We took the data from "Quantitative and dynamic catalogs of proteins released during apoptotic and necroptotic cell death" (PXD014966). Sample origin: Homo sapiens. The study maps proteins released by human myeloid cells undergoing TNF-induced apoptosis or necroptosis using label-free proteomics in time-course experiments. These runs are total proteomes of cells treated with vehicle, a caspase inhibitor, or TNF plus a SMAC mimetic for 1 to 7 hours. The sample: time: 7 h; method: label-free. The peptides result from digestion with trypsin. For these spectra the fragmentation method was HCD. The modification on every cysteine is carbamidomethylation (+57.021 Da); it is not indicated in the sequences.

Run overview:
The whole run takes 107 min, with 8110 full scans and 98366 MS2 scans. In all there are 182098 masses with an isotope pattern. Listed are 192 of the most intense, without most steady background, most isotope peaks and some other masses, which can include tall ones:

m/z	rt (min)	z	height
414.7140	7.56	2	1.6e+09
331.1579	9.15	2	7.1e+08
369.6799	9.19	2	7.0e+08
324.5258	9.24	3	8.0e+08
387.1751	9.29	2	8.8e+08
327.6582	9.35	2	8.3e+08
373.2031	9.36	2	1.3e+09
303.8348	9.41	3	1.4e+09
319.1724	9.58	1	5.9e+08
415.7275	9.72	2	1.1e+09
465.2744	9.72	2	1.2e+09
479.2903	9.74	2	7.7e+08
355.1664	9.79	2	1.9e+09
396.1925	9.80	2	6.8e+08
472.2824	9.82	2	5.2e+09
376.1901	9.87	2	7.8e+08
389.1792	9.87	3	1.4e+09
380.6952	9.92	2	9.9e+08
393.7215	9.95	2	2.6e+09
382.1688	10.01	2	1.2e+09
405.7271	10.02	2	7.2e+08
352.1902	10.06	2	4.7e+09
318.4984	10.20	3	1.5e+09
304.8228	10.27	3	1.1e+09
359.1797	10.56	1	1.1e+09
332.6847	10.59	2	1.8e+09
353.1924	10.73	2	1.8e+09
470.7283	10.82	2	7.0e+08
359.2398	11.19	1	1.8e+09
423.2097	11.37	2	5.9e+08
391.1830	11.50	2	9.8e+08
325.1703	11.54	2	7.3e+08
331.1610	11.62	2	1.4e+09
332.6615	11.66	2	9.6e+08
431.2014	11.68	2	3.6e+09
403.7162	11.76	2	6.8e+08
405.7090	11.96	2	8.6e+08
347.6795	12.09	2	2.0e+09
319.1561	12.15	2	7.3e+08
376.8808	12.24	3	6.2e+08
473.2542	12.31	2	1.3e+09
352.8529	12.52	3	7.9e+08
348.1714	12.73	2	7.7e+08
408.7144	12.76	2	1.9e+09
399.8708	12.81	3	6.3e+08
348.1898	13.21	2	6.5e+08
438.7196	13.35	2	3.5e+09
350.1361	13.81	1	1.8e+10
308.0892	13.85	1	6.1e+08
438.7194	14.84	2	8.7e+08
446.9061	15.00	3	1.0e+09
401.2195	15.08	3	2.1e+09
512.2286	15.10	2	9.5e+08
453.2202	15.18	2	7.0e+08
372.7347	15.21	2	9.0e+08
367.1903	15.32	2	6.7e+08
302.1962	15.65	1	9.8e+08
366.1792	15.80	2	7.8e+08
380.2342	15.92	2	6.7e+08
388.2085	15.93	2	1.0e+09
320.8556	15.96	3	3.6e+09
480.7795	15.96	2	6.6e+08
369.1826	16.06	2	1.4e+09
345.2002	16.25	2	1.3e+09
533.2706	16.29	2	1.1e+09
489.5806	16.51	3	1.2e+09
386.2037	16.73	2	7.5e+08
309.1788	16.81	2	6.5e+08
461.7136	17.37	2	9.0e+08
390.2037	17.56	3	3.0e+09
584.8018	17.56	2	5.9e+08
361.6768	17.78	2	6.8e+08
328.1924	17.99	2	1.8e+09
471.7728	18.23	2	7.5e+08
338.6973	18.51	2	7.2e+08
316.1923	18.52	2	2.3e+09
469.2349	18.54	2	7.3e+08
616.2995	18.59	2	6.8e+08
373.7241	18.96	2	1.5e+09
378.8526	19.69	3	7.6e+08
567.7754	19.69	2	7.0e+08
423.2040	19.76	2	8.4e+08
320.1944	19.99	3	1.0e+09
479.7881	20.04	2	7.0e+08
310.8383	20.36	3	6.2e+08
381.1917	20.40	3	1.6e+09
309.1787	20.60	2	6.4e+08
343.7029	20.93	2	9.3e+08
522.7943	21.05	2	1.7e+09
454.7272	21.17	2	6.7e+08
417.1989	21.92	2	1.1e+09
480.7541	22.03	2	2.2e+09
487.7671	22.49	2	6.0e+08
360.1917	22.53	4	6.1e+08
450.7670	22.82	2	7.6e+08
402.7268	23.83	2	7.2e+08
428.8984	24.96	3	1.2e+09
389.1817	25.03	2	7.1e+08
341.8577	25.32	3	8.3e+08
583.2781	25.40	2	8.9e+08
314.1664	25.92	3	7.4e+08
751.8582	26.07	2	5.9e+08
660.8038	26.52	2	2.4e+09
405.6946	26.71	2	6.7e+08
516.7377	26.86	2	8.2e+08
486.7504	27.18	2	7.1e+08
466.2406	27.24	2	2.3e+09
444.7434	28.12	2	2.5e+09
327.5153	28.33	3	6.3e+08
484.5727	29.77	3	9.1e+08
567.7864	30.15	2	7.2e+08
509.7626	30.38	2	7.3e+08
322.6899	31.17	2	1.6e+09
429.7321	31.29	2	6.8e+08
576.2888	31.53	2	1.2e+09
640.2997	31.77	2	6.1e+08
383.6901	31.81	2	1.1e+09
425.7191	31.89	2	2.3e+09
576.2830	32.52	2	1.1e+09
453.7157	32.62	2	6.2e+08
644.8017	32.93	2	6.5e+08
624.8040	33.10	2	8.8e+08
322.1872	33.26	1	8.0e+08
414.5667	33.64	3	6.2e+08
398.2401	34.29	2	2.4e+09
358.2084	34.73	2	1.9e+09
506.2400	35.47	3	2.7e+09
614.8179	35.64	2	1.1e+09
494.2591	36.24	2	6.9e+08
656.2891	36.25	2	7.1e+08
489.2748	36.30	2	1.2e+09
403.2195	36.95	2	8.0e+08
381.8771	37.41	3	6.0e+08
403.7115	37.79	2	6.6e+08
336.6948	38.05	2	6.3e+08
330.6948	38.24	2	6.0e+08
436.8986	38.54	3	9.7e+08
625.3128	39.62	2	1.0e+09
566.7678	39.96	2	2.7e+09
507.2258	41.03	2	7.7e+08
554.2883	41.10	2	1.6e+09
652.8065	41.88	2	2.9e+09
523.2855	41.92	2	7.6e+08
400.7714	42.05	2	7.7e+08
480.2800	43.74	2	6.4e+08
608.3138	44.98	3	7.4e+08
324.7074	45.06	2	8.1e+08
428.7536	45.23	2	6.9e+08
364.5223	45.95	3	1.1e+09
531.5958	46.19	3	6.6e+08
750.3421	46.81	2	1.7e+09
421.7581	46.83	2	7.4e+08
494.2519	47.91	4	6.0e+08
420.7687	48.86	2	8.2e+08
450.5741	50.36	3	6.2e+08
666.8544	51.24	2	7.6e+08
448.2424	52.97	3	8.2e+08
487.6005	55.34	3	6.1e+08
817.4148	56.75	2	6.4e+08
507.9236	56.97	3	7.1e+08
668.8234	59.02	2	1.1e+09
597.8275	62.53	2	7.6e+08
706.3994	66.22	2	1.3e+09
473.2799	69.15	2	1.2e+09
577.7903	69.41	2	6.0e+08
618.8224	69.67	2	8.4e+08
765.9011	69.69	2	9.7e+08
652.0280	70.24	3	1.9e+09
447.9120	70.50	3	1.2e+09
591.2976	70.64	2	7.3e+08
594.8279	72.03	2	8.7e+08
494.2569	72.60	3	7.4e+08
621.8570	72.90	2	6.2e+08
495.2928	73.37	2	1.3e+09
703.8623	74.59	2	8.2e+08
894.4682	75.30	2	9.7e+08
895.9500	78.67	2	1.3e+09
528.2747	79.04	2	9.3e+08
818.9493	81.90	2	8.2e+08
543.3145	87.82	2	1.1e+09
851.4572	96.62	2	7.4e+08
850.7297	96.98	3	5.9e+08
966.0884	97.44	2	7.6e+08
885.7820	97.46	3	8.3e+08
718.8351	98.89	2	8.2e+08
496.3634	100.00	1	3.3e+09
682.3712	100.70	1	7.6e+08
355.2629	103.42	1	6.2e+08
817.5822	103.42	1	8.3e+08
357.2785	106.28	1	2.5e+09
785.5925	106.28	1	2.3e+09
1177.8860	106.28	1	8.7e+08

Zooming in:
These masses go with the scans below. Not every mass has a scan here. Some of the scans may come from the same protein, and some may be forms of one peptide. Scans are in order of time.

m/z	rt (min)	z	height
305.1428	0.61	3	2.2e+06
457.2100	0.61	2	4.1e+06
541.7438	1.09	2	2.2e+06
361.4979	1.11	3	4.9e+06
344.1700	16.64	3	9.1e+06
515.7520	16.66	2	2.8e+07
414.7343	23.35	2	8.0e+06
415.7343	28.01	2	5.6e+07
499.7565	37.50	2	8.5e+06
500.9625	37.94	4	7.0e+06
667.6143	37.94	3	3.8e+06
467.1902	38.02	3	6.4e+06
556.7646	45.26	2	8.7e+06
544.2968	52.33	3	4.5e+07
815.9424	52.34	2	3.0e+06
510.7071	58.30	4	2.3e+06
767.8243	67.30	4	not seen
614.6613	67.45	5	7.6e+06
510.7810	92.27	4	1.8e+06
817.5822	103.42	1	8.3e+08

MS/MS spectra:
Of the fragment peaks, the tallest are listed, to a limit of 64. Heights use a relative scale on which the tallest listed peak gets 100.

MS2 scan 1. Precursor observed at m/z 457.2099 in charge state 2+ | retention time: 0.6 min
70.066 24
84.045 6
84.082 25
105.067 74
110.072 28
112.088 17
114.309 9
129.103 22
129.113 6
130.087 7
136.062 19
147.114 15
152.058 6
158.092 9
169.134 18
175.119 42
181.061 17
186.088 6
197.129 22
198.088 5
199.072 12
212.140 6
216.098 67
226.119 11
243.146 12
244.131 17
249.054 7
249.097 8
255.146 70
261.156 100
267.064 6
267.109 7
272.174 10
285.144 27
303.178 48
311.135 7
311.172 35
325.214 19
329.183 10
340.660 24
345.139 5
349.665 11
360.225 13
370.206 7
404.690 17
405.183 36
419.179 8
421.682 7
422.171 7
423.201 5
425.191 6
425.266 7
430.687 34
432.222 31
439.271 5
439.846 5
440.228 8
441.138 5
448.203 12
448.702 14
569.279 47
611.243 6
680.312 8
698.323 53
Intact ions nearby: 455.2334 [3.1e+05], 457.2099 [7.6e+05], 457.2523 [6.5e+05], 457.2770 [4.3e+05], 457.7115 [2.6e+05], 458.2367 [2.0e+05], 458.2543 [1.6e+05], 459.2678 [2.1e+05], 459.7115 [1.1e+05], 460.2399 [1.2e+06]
ID: SQEHEQR, probability 99%
Peak labels:
84.05 → E-H2O immonium
110.07 → H immonium
112.09 → R-NH3 immonium
129.11 → R immonium
158.09 → y1-NH3
175.12 → y1
198.09 → b2-H2O
199.07 → b2-NH3
216.10 → b2
249.10 → int. EH-H2O
267.11 → int. EH
285.14 → y4(2+)
303.18 → y2
340.66 → y5-H2O(2+)
345.14 → b3
349.67 → y5(2+)
404.69 → y6-H2O(2+)
405.18 → y6-NH3(2+)
432.22 → y3
448.20 → parent-H2O(2+)
448.70 → parent-NH3(2+)
569.28 → y4
611.24 → b5
680.31 → y5-H2O
698.32 → y5

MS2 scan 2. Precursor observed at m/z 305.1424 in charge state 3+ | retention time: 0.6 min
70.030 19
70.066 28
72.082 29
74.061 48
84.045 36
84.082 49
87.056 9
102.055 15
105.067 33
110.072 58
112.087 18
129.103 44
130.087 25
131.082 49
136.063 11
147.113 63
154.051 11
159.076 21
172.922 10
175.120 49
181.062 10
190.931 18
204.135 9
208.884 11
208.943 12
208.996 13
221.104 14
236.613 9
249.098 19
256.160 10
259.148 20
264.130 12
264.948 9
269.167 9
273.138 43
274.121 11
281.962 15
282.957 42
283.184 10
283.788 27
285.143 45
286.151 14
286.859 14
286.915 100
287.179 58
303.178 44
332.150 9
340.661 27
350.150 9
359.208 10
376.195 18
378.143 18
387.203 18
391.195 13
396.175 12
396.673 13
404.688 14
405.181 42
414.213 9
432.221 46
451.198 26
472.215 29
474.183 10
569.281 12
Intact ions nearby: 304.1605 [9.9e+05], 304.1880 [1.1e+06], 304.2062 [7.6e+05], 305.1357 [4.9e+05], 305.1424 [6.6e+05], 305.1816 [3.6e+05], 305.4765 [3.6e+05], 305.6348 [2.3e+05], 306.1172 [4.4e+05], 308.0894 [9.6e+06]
The same neutral mass as scan 1, in a different charge state and at about the same time. Shared peaks include that scan's y1, y2, y3, y4 and y4(2+).
ID: SQEHEQR, probability 95%
Peak labels:
84.05 → E-H2O immonium
102.06 → E immonium
110.07 → H immonium
112.09 → R-NH3 immonium
175.12 → y1
285.14 → y4(2+)
286.15 → y2-NH3
303.18 → y2
340.66 → y5-H2O(2+)
404.69 → y6-H2O(2+)
405.18 → y6-NH3(2+)
414.21 → y3-H2O
432.22 → y3
569.28 → y4

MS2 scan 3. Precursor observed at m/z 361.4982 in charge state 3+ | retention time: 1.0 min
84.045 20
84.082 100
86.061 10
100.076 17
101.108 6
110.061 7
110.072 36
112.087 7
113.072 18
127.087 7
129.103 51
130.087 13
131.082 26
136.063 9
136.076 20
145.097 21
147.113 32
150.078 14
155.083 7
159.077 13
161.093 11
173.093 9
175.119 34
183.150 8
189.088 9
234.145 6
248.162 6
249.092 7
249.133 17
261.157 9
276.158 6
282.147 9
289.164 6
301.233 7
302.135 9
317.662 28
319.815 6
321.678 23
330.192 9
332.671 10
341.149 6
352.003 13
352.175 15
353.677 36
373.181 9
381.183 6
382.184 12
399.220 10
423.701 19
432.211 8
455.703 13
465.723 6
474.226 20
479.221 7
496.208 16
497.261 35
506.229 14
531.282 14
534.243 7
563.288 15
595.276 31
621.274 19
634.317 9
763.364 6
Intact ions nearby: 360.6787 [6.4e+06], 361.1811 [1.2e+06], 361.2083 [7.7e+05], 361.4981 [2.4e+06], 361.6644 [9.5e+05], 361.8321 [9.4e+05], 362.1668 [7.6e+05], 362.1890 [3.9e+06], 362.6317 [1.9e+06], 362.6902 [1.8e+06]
ID: ATM[Oxidation]EHHANR, probability 99%
Peak labels:
84.05 → E-H2O immonium
110.07 → H immonium
112.09 → R-NH3 immonium
145.10 → a2
155.08 → b2-H2O
173.09 → b2
175.12 → y1
249.13 → y4(2+)
289.16 → y2
317.66 → y5(2+)
373.18 → y6-H2O(2+)
382.18 → y6(2+)
423.70 → y7-CH4SO(2+)
455.70 → y7(2+)
474.23 → y8-CH4SO(2+)
497.26 → y4
506.23 → y8(2+)
634.32 → y5
763.36 → y6

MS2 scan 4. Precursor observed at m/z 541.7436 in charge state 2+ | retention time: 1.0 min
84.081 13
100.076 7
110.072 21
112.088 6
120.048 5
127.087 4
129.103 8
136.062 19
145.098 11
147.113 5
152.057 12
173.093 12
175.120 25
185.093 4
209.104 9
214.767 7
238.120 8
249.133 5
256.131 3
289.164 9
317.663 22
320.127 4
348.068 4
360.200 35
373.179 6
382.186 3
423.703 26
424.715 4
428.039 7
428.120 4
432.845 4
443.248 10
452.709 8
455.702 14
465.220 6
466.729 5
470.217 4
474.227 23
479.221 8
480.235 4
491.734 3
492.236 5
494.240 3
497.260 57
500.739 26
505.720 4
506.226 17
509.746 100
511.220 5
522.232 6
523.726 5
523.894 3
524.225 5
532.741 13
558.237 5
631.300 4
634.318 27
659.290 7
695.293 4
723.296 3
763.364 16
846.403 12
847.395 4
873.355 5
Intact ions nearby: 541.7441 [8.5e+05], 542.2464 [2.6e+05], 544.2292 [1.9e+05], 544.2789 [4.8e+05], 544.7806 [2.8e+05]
The same neutral mass as scan 3, at another charge and at about the same time. Shared peaks include scan 3's y4, y4(2+), y5, y5(2+), y6, y6(2+), y7(2+) and y8(2+).
ID: ATM[Oxidation]EHHANR, probability 99%
Peak labels:
110.07 → H immonium
112.09 → R-NH3 immonium
145.10 → a2
173.09 → b2
175.12 → y1
209.10 → int. HA
249.13 → y4(2+)
256.13 → b3-CH4SO
289.16 → y2
317.66 → y5(2+)
320.13 → b3
360.20 → y3
373.18 → y6-H2O(2+)
382.19 → y6(2+)
423.70 → y7-CH4SO(2+)
455.70 → y7(2+)
474.23 → y8-CH4SO(2+)
480.24 → y4-NH3
497.26 → y4
506.23 → y8(2+)
509.75 → parent-CH4SO(2+)
522.23 → b5-CH4SO
532.74 → parent-H2O(2+)
634.32 → y5
659.29 → b6-CH4SO
695.29 → a6
723.30 → b6
763.36 → y6
846.40 → y7-CH4SO

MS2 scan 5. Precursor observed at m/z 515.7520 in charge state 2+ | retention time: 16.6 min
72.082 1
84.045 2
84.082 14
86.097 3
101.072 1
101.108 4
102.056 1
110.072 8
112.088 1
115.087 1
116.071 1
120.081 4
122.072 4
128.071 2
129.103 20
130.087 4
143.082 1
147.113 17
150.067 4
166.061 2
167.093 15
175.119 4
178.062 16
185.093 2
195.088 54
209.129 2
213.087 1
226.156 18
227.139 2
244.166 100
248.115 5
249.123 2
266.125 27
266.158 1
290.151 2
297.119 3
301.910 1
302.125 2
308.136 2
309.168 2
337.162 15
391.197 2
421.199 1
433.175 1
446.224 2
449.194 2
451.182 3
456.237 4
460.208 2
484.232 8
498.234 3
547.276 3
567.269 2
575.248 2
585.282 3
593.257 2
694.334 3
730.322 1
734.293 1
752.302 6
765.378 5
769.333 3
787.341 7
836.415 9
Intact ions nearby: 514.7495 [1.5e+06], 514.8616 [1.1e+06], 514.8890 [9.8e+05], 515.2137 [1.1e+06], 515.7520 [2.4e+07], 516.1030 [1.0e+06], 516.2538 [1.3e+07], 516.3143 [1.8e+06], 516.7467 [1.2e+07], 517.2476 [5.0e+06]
ID: GHAAFTSDPK, probability 99%
Peak labels:
84.08 → K-NH3 immonium
101.11 → K immonium
110.07 → H immonium
115.09 → int. AA-CO
120.08 → F immonium
129.10 → y1-H2O
130.09 → y1-NH3
143.08 → int. AA
147.11 → y1
167.09 → a2
185.09 → int. DP-CO
195.09 → b2
213.09 → int. DP
226.16 → y2-H2O
227.14 → y2-NH3
244.17 → y2
248.12 → b3-H2O
249.12 → int. FT
266.13 → b3
290.15 → int. AAF
309.17 → a4
337.16 → b4
391.20 → int. AAFT
446.22 → y4
451.18 → int. FTSD
456.24 → a5
484.23 → b5
547.28 → y5
567.27 → b6-H2O
585.28 → b6
694.33 → y6
765.38 → y7
769.33 → b8-H2O
787.34 → b8
836.42 → y8

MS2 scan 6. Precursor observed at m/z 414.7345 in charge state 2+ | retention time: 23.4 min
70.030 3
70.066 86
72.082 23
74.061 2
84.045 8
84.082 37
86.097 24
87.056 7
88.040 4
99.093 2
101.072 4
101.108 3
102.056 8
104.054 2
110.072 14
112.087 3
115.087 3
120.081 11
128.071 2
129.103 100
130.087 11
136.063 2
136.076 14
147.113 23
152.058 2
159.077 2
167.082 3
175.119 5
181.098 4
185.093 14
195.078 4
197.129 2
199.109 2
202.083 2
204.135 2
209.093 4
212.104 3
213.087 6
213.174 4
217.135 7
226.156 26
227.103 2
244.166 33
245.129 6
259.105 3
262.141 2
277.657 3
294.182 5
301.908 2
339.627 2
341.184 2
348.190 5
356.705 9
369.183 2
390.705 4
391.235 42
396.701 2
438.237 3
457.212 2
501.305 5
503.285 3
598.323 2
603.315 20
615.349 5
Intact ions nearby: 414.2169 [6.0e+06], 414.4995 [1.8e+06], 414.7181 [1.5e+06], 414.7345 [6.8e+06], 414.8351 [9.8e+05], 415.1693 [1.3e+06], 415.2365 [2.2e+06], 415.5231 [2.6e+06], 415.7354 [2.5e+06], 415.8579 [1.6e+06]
ID: PKPDPFK, probability 80%
Peak labels:
70.07 → P immonium
84.08 → K-NH3 immonium
88.04 → D immonium
101.11 → K immonium
120.08 → F immonium
129.10 → y1-H2O
130.09 → y1-NH3
147.11 → y1
226.16 → b2
294.18 → y2
341.18 → int. KPD
391.24 → y3
438.24 → b4
457.21 → int. PDPF
603.32 → y5

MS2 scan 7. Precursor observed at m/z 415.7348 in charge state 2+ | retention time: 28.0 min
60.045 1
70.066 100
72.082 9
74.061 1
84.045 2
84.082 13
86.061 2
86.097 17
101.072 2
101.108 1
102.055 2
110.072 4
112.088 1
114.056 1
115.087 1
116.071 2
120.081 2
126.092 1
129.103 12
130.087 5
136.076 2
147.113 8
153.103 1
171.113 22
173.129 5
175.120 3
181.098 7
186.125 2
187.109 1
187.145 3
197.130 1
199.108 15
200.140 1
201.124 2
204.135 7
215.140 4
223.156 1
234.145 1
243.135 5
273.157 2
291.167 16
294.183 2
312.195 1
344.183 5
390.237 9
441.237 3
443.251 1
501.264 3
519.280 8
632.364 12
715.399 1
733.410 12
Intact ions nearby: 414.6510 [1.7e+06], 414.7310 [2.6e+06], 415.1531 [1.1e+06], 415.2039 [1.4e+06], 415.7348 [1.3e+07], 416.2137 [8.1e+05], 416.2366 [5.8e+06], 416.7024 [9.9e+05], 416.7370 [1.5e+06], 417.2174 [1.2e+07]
ID: PTIEVSGK, probability 99%
Peak labels:
60.05 → S immonium
70.07 → P immonium
72.08 → V immonium
74.06 → T immonium
84.05 → E-H2O immonium
84.08 → K-NH3 immonium
86.10 → L/I immonium
101.11 → K immonium
102.06 → E immonium
129.10 → y1-H2O
130.09 → y1-NH3
147.11 → y1
171.11 → a2
181.10 → b2-H2O
186.13 → y2-H2O
187.11 → y2-NH3
187.15 → int. TI-CO
197.13 → int. TI-H2O
199.11 → b2
204.14 → y2
215.14 → int. TI
243.14 → int. IE
273.16 → y3-H2O
291.17 → y3
294.18 → b3-H2O
312.20 → b3
344.18 → int. TIE
390.24 → y4
441.24 → b4
443.25 → int. TIEV
501.26 → y5-H2O
519.28 → y5
632.36 → y6
715.40 → y7-H2O
733.41 → y7

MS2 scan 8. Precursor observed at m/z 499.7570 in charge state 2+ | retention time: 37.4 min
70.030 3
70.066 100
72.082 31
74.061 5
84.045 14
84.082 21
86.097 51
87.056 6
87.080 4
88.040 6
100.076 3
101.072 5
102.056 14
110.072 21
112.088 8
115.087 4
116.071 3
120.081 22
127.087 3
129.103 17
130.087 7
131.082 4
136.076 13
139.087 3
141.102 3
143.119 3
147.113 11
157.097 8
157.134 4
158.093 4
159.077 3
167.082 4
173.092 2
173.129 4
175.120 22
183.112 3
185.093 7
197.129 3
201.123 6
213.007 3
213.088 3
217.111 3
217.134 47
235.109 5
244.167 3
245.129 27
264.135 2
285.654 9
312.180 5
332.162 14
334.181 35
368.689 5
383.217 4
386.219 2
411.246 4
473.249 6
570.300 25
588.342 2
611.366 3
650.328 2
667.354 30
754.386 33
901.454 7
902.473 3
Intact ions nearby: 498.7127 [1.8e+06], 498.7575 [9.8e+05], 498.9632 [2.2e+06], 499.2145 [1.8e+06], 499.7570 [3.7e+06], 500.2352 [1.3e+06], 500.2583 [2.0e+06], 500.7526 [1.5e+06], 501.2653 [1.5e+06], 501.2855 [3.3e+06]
ID: PFSPPSGPGR, probability 99%
Peak labels:
70.07 → P immonium
112.09 → R-NH3 immonium
120.08 → F immonium
157.10 → int. SP-CO
158.09 → y1-NH3
167.08 → int. SP-H2O
175.12 → y1
185.09 → int. SP
217.13 → a2
235.11 → int. FS
245.13 → b2
285.65 → y6(2+)
332.16 → b3
334.18 → y7(2+)
368.69 → y8-H2O(2+)
386.22 → y4
473.25 → y5
570.30 → y6
650.33 → y7-NH3
667.35 → y7
754.39 → y8
901.45 → y9

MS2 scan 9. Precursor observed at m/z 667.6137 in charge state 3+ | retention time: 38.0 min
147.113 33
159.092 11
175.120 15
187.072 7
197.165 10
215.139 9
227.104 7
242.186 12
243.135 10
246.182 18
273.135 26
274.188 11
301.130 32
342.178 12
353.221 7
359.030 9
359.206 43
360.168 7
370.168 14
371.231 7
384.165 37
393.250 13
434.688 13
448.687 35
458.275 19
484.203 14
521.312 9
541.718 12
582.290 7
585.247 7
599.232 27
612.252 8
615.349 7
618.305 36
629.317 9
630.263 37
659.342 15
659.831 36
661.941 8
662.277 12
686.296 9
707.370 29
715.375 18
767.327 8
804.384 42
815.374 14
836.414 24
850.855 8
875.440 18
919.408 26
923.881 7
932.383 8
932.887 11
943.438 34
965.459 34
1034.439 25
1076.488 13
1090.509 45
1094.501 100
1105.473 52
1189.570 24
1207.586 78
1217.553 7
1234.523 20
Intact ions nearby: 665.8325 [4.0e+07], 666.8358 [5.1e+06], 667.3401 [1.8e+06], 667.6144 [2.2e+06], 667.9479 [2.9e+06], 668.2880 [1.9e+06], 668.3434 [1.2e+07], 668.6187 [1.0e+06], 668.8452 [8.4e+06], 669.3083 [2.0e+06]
ID: HYNTNHEADDWCVPSR, probability 99%
Peak labels:
159.09 → W immonium
175.12 → y1
187.07 → int. AD
273.14 → a2
301.13 → b2
342.18 → y3-NH3
359.21 → y3
384.17 → b6(2+)
448.69 → b7(2+)
458.28 → y4
484.20 → b8(2+)
541.72 → b9(2+)
599.23 → b10(2+)
612.25 → b5-H2O
618.31 → y5
630.26 → b5
661.94 → parent-NH3(3+)
662.28 → parent-NH3(3+)+i
686.30 → y11(2+)
767.33 → b6
804.38 → y6
850.86 → y14(2+)
919.41 → y7
923.88 → y15-NH3(2+)
932.38 → y15(2+)
932.89 → y15(2+)+i
1034.44 → y8
1105.47 → y9
1234.52 → y10
Apparently also in the isolation window: KLEEEGEQFVK/2 at m/z 668.34, with y1 147.11, b2 242.19, y2 246.18, b3 371.23, y3 393.25, y4 521.31, b5 629.32, y6 707.37, b7 815.37, y7 836.41, b8 943.44, y8 965.46, b9 1090.51, y9 1094.50, b10 1189.57, y10 1207.59

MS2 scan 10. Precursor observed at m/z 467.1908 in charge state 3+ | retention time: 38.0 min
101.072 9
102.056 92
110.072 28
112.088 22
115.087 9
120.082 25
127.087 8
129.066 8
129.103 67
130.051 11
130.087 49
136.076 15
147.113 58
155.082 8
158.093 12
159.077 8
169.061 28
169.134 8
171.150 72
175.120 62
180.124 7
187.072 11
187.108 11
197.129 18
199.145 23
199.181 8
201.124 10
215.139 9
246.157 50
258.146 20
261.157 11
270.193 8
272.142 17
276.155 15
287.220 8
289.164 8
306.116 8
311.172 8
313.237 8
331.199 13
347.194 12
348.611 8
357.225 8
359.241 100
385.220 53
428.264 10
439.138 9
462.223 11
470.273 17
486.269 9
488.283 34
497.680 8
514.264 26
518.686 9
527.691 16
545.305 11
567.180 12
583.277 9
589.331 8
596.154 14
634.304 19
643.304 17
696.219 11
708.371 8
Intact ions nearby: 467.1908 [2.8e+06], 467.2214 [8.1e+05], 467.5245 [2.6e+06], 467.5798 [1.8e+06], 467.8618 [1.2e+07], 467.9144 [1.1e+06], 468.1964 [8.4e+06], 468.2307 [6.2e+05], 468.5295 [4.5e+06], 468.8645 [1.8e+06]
ID: RLDEELEDAEK with an iron(III) ion in place of three protons (+52.911 Da) (unlocalised), probability 90%
Peak labels:
102.06 → E immonium
112.09 → R-NH3 immonium
127.09 → b2-NH3(2+)
129.10 → y1-H2O
130.09 → y1-NH3
147.11 → y1
258.15 → y2-H2O
270.19 → b2
276.16 → y2
347.19 → y3
348.61 → b5(2+)
357.23 → a3
385.22 → b3
462.22 → y4
486.27 → a4
514.26 → b4
696.22 → b5

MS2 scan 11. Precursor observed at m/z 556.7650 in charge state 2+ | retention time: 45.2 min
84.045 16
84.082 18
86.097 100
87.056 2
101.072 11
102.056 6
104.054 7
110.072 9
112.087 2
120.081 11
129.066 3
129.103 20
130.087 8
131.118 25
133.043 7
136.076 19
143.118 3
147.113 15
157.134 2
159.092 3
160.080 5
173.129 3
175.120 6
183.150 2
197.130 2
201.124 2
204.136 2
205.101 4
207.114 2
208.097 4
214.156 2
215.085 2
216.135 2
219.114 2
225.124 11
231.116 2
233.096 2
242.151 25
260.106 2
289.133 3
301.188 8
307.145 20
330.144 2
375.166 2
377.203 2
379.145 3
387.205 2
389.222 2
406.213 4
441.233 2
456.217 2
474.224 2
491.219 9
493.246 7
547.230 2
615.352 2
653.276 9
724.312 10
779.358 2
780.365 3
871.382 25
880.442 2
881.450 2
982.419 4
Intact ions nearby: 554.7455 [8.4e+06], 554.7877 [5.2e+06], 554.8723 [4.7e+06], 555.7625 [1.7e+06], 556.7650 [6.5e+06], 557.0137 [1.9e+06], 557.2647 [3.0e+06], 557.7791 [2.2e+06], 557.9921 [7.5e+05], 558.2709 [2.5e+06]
ID: IQFACSVCK, probability 99%
Peak labels:
84.05 → Q-NH3 immonium
84.08 → K-NH3 immonium
86.10 → L/I immonium
101.07 → Q immonium
120.08 → F immonium
129.10 → y1-H2O
130.09 → y1-NH3
133.04 → C(cam) immonium
147.11 → y1
214.16 → a2
219.11 → int. FA
225.12 → b2-NH3
242.15 → b2
260.11 → int. VC
289.13 → y2-H2O
307.15 → y2
379.15 → int. FAC
389.22 → b3
406.21 → y3
491.22 → y8-H2O(2+)
493.25 → y4
653.28 → y5
724.31 → y6
871.38 → y7
982.42 → y8-NH3

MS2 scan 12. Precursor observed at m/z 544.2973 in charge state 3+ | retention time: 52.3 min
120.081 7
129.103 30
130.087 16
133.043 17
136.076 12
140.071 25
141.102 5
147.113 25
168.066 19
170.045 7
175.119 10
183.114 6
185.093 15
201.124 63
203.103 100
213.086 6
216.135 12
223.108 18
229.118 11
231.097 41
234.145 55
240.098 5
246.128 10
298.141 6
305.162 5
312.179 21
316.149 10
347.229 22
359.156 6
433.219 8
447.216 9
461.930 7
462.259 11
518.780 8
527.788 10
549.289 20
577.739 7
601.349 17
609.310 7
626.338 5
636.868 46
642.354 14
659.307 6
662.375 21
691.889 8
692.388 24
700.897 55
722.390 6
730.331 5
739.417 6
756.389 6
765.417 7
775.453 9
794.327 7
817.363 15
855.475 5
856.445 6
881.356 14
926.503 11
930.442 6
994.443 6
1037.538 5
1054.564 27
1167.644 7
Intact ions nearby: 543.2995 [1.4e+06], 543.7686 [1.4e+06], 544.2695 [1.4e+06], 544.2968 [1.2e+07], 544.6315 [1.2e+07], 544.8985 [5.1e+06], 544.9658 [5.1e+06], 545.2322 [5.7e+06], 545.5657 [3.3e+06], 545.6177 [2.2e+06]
ID: TEQAGR[Dimethyl]NALLSDISK, probability 85%
Peak labels:
129.10 → y1-H2O
130.09 → y1-NH3
147.11 → y1
183.11 → int. LS-H2O
201.12 → int. LS
203.10 → a2
213.09 → b2-H2O
216.14 → y2-H2O
229.12 → int. DI
231.10 → b2
234.15 → y2
298.14 → int. LSD-H2O
316.15 → int. LSD
347.23 → y3
359.16 → b3
462.26 → y4
549.29 → y5
601.35 → y11(2+)
636.87 → y12(2+)
662.38 → y6
691.89 → y13-H2O(2+)
692.39 → y13-NH3(2+)
700.90 → y13(2+)
765.42 → y14(2+)
775.45 → y7

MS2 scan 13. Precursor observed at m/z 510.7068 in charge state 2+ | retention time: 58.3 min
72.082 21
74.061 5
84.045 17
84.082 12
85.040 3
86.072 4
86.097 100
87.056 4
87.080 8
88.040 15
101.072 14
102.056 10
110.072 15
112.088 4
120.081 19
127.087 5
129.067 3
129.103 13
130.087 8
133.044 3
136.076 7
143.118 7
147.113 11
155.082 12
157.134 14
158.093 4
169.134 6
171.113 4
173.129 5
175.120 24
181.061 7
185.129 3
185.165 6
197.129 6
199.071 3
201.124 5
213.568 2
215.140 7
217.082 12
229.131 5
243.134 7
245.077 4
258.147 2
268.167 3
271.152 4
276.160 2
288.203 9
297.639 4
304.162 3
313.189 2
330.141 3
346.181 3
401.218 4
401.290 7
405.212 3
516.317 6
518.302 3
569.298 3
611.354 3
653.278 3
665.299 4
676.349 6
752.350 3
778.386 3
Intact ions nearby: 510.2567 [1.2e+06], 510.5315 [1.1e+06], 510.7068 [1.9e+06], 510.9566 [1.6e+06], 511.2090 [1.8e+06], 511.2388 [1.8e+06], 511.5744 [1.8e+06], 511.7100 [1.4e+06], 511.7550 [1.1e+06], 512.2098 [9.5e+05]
ID: no confident match

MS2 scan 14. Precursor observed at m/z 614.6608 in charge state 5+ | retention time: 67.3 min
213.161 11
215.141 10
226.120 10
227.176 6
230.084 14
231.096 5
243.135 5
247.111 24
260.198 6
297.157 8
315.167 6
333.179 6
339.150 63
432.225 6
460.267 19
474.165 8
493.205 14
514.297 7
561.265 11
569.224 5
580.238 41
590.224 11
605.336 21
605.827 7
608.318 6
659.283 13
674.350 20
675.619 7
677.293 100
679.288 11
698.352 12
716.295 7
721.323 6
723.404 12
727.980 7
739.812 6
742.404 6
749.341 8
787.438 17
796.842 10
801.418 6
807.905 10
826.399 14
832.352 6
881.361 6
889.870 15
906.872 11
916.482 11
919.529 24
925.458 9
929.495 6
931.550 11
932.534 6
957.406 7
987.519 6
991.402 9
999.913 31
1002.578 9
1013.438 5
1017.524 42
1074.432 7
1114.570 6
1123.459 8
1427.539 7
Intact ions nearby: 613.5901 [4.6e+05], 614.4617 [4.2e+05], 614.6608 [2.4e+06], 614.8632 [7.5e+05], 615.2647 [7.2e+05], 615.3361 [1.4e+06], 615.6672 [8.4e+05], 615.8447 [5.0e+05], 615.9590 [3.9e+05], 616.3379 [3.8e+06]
ID: VM[Oxidation]WNTAVHSEFMHDHADYGFPSCEGK via the M+1 peak, probability 40%; alternatively VM[Oxidation]WN[Deamidated]TAVHSEFMHDHADYGFPSCEGK, probability 20%
The 1 Da shift has two readings: isotope or deamidation.
Peak labels (top candidate):
247.11 → b2
315.17 → y3-H2O
333.18 → y3
339.15 → y6(2+)
474.17 → int. PSCE
493.21 → y4
580.24 → y5
659.28 → y6-H2O
675.62 → b17(3+)
677.29 → y6

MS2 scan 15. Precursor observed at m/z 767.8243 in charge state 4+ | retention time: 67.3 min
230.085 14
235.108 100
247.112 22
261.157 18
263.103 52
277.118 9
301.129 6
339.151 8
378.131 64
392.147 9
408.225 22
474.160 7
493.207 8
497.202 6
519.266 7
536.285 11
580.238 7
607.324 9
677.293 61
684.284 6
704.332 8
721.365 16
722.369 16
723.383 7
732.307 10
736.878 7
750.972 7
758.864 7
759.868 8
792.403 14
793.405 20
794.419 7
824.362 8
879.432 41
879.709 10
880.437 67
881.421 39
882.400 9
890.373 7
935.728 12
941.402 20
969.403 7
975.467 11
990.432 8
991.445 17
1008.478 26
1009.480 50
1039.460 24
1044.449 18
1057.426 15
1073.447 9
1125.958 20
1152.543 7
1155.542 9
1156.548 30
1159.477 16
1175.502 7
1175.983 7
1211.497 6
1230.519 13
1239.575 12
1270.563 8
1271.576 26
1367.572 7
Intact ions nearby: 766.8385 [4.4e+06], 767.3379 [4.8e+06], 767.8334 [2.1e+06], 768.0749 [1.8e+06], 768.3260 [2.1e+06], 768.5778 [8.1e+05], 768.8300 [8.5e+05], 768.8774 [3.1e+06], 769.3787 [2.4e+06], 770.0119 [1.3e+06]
ID: VM[Oxidation]WNTAVHSEFMHDHADYGFPSCEGK, probability 90%
Peak labels:
247.11 → b2
339.15 → y6(2+)
493.21 → y4
580.24 → y5
677.29 → y6
684.28 → y12(2+)
750.97 → y19(3+)
824.36 → y7
941.40 → y24(3+)
1044.45 → y9
1057.43 → y18(2+)
1125.96 → y19(2+)
1159.48 → y10
1230.52 → y11
1367.57 → y12
Apparently also in the isolation window: DFDFESANAQFNK/2 at m/z 766.84, with y2 261.16, b2 263.10, b3 378.13, y3 408.23, y4 536.29, y5 607.32, y6 721.37, y7 792.40, y8 879.43, y9 1008.48, y10 1155.54

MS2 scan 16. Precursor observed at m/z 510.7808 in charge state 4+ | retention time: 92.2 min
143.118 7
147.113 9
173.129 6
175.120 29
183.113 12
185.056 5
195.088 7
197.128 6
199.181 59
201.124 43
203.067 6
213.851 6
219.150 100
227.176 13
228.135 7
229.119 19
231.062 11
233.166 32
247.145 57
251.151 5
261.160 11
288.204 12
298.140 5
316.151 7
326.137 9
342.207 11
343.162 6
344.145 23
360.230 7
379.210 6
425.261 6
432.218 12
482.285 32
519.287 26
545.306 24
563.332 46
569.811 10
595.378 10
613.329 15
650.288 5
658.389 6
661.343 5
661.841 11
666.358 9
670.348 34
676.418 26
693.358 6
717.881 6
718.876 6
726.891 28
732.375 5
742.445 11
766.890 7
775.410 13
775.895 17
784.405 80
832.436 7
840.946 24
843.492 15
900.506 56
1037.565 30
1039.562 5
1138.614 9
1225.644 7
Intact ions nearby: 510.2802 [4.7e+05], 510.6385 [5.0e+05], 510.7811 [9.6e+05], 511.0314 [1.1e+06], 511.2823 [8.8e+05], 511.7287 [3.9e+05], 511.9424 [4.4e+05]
ID: VFLIDLNSTHGTFLGHIR, probability 99%
Peak labels:
175.12 → y1
195.09 → int. HG
199.18 → int. LI-CO
201.12 → int. ID-CO
219.15 → a2
227.18 → int. LI
228.14 → int. LN
229.12 → int. ID
233.17 → int. FL-CO
247.15 → b2
251.15 → int. HI
261.16 → int. FL
288.20 → y2
343.16 → int. DLN
360.23 → b3
425.26 → y3
482.29 → y4
519.29 → y9(2+)
569.81 → y10(2+)
613.33 → y11(2+)
661.34 → y12-H2O(2+)
661.84 → y12-NH3(2+)
670.35 → y12(2+)
717.88 → y13-H2O(2+)
726.89 → y13(2+)
742.45 → y6
775.90 → y14-NH3(2+)
784.41 → y14(2+)
832.44 → y15-NH3(2+)
840.95 → y15(2+)
843.49 → y7
900.51 → y8
1037.57 → y9
1138.61 → y10
1225.64 → y11

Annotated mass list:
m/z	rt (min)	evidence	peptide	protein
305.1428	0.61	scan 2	SQEHEQR	CKAP4
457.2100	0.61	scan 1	SQEHEQR	CKAP4
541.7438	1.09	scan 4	ATM[Oxidation]EHHANR	PDK1
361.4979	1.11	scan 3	ATM[Oxidation]EHHANR	PDK1
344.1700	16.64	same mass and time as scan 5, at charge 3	GHAAFTSDPK	GSR
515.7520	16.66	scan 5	GHAAFTSDPK	GSR
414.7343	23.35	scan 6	PKPDPFK (uncertain)	AKAP8, if the peptide is right
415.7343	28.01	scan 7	PTIEVSGK	GSR
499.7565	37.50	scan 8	PFSPPSGPGR	WIPF1
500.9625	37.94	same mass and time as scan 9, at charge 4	HYNTNHEADDWCVPSR	PDK1
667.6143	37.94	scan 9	HYNTNHEADDWCVPSR	PDK1
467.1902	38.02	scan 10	RLDEELEDAEK with an iron(III) ion in place of three protons (+52.911 Da) (unlocalised)	PSMD6
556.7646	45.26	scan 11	IQFACSVCK	AKAP8
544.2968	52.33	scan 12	TEQAGR[Dimethyl]NALLSDISK	WIPF1
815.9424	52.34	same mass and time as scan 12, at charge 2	TEQAGR[Dimethyl]NALLSDISK	WIPF1
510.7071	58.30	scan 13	unlabelled	-
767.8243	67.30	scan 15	VM[Oxidation]WNTAVHSEFMHDHADYGFPSCEGK	GSR
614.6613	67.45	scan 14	VM[Oxidation]WNTAVHSEFMHDHADYGFPSCEGK via the M+1 peak (only a guess)	GSR, if the peptide is right
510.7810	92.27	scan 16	VFLIDLNSTHGTFLGHIR	PPP1R8
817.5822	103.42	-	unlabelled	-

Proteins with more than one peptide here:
- Scans 3, 4 and 9: 2 peptides of [Pyruvate dehydrogenase (acetyl-transferring)] kinase isozyme 1, mitochondrial (PDK1, Q15118). These scans cover residues 287-295 and 410-425 of its 436 residues.
- Scans 5, 7 and 15: 3 peptides of Glutathione reductase, mitochondrial (GSR, P00390). These scans cover residues 112-137 and 172-189 of its 522 residues. Scan 14 may belong here too.
- Scans 8 and 12: 2 peptides of WAS/WASL-interacting protein family member 1 (WIPF1, O43516). These scans cover residues 28-42 and 140-149 of its 503 residues.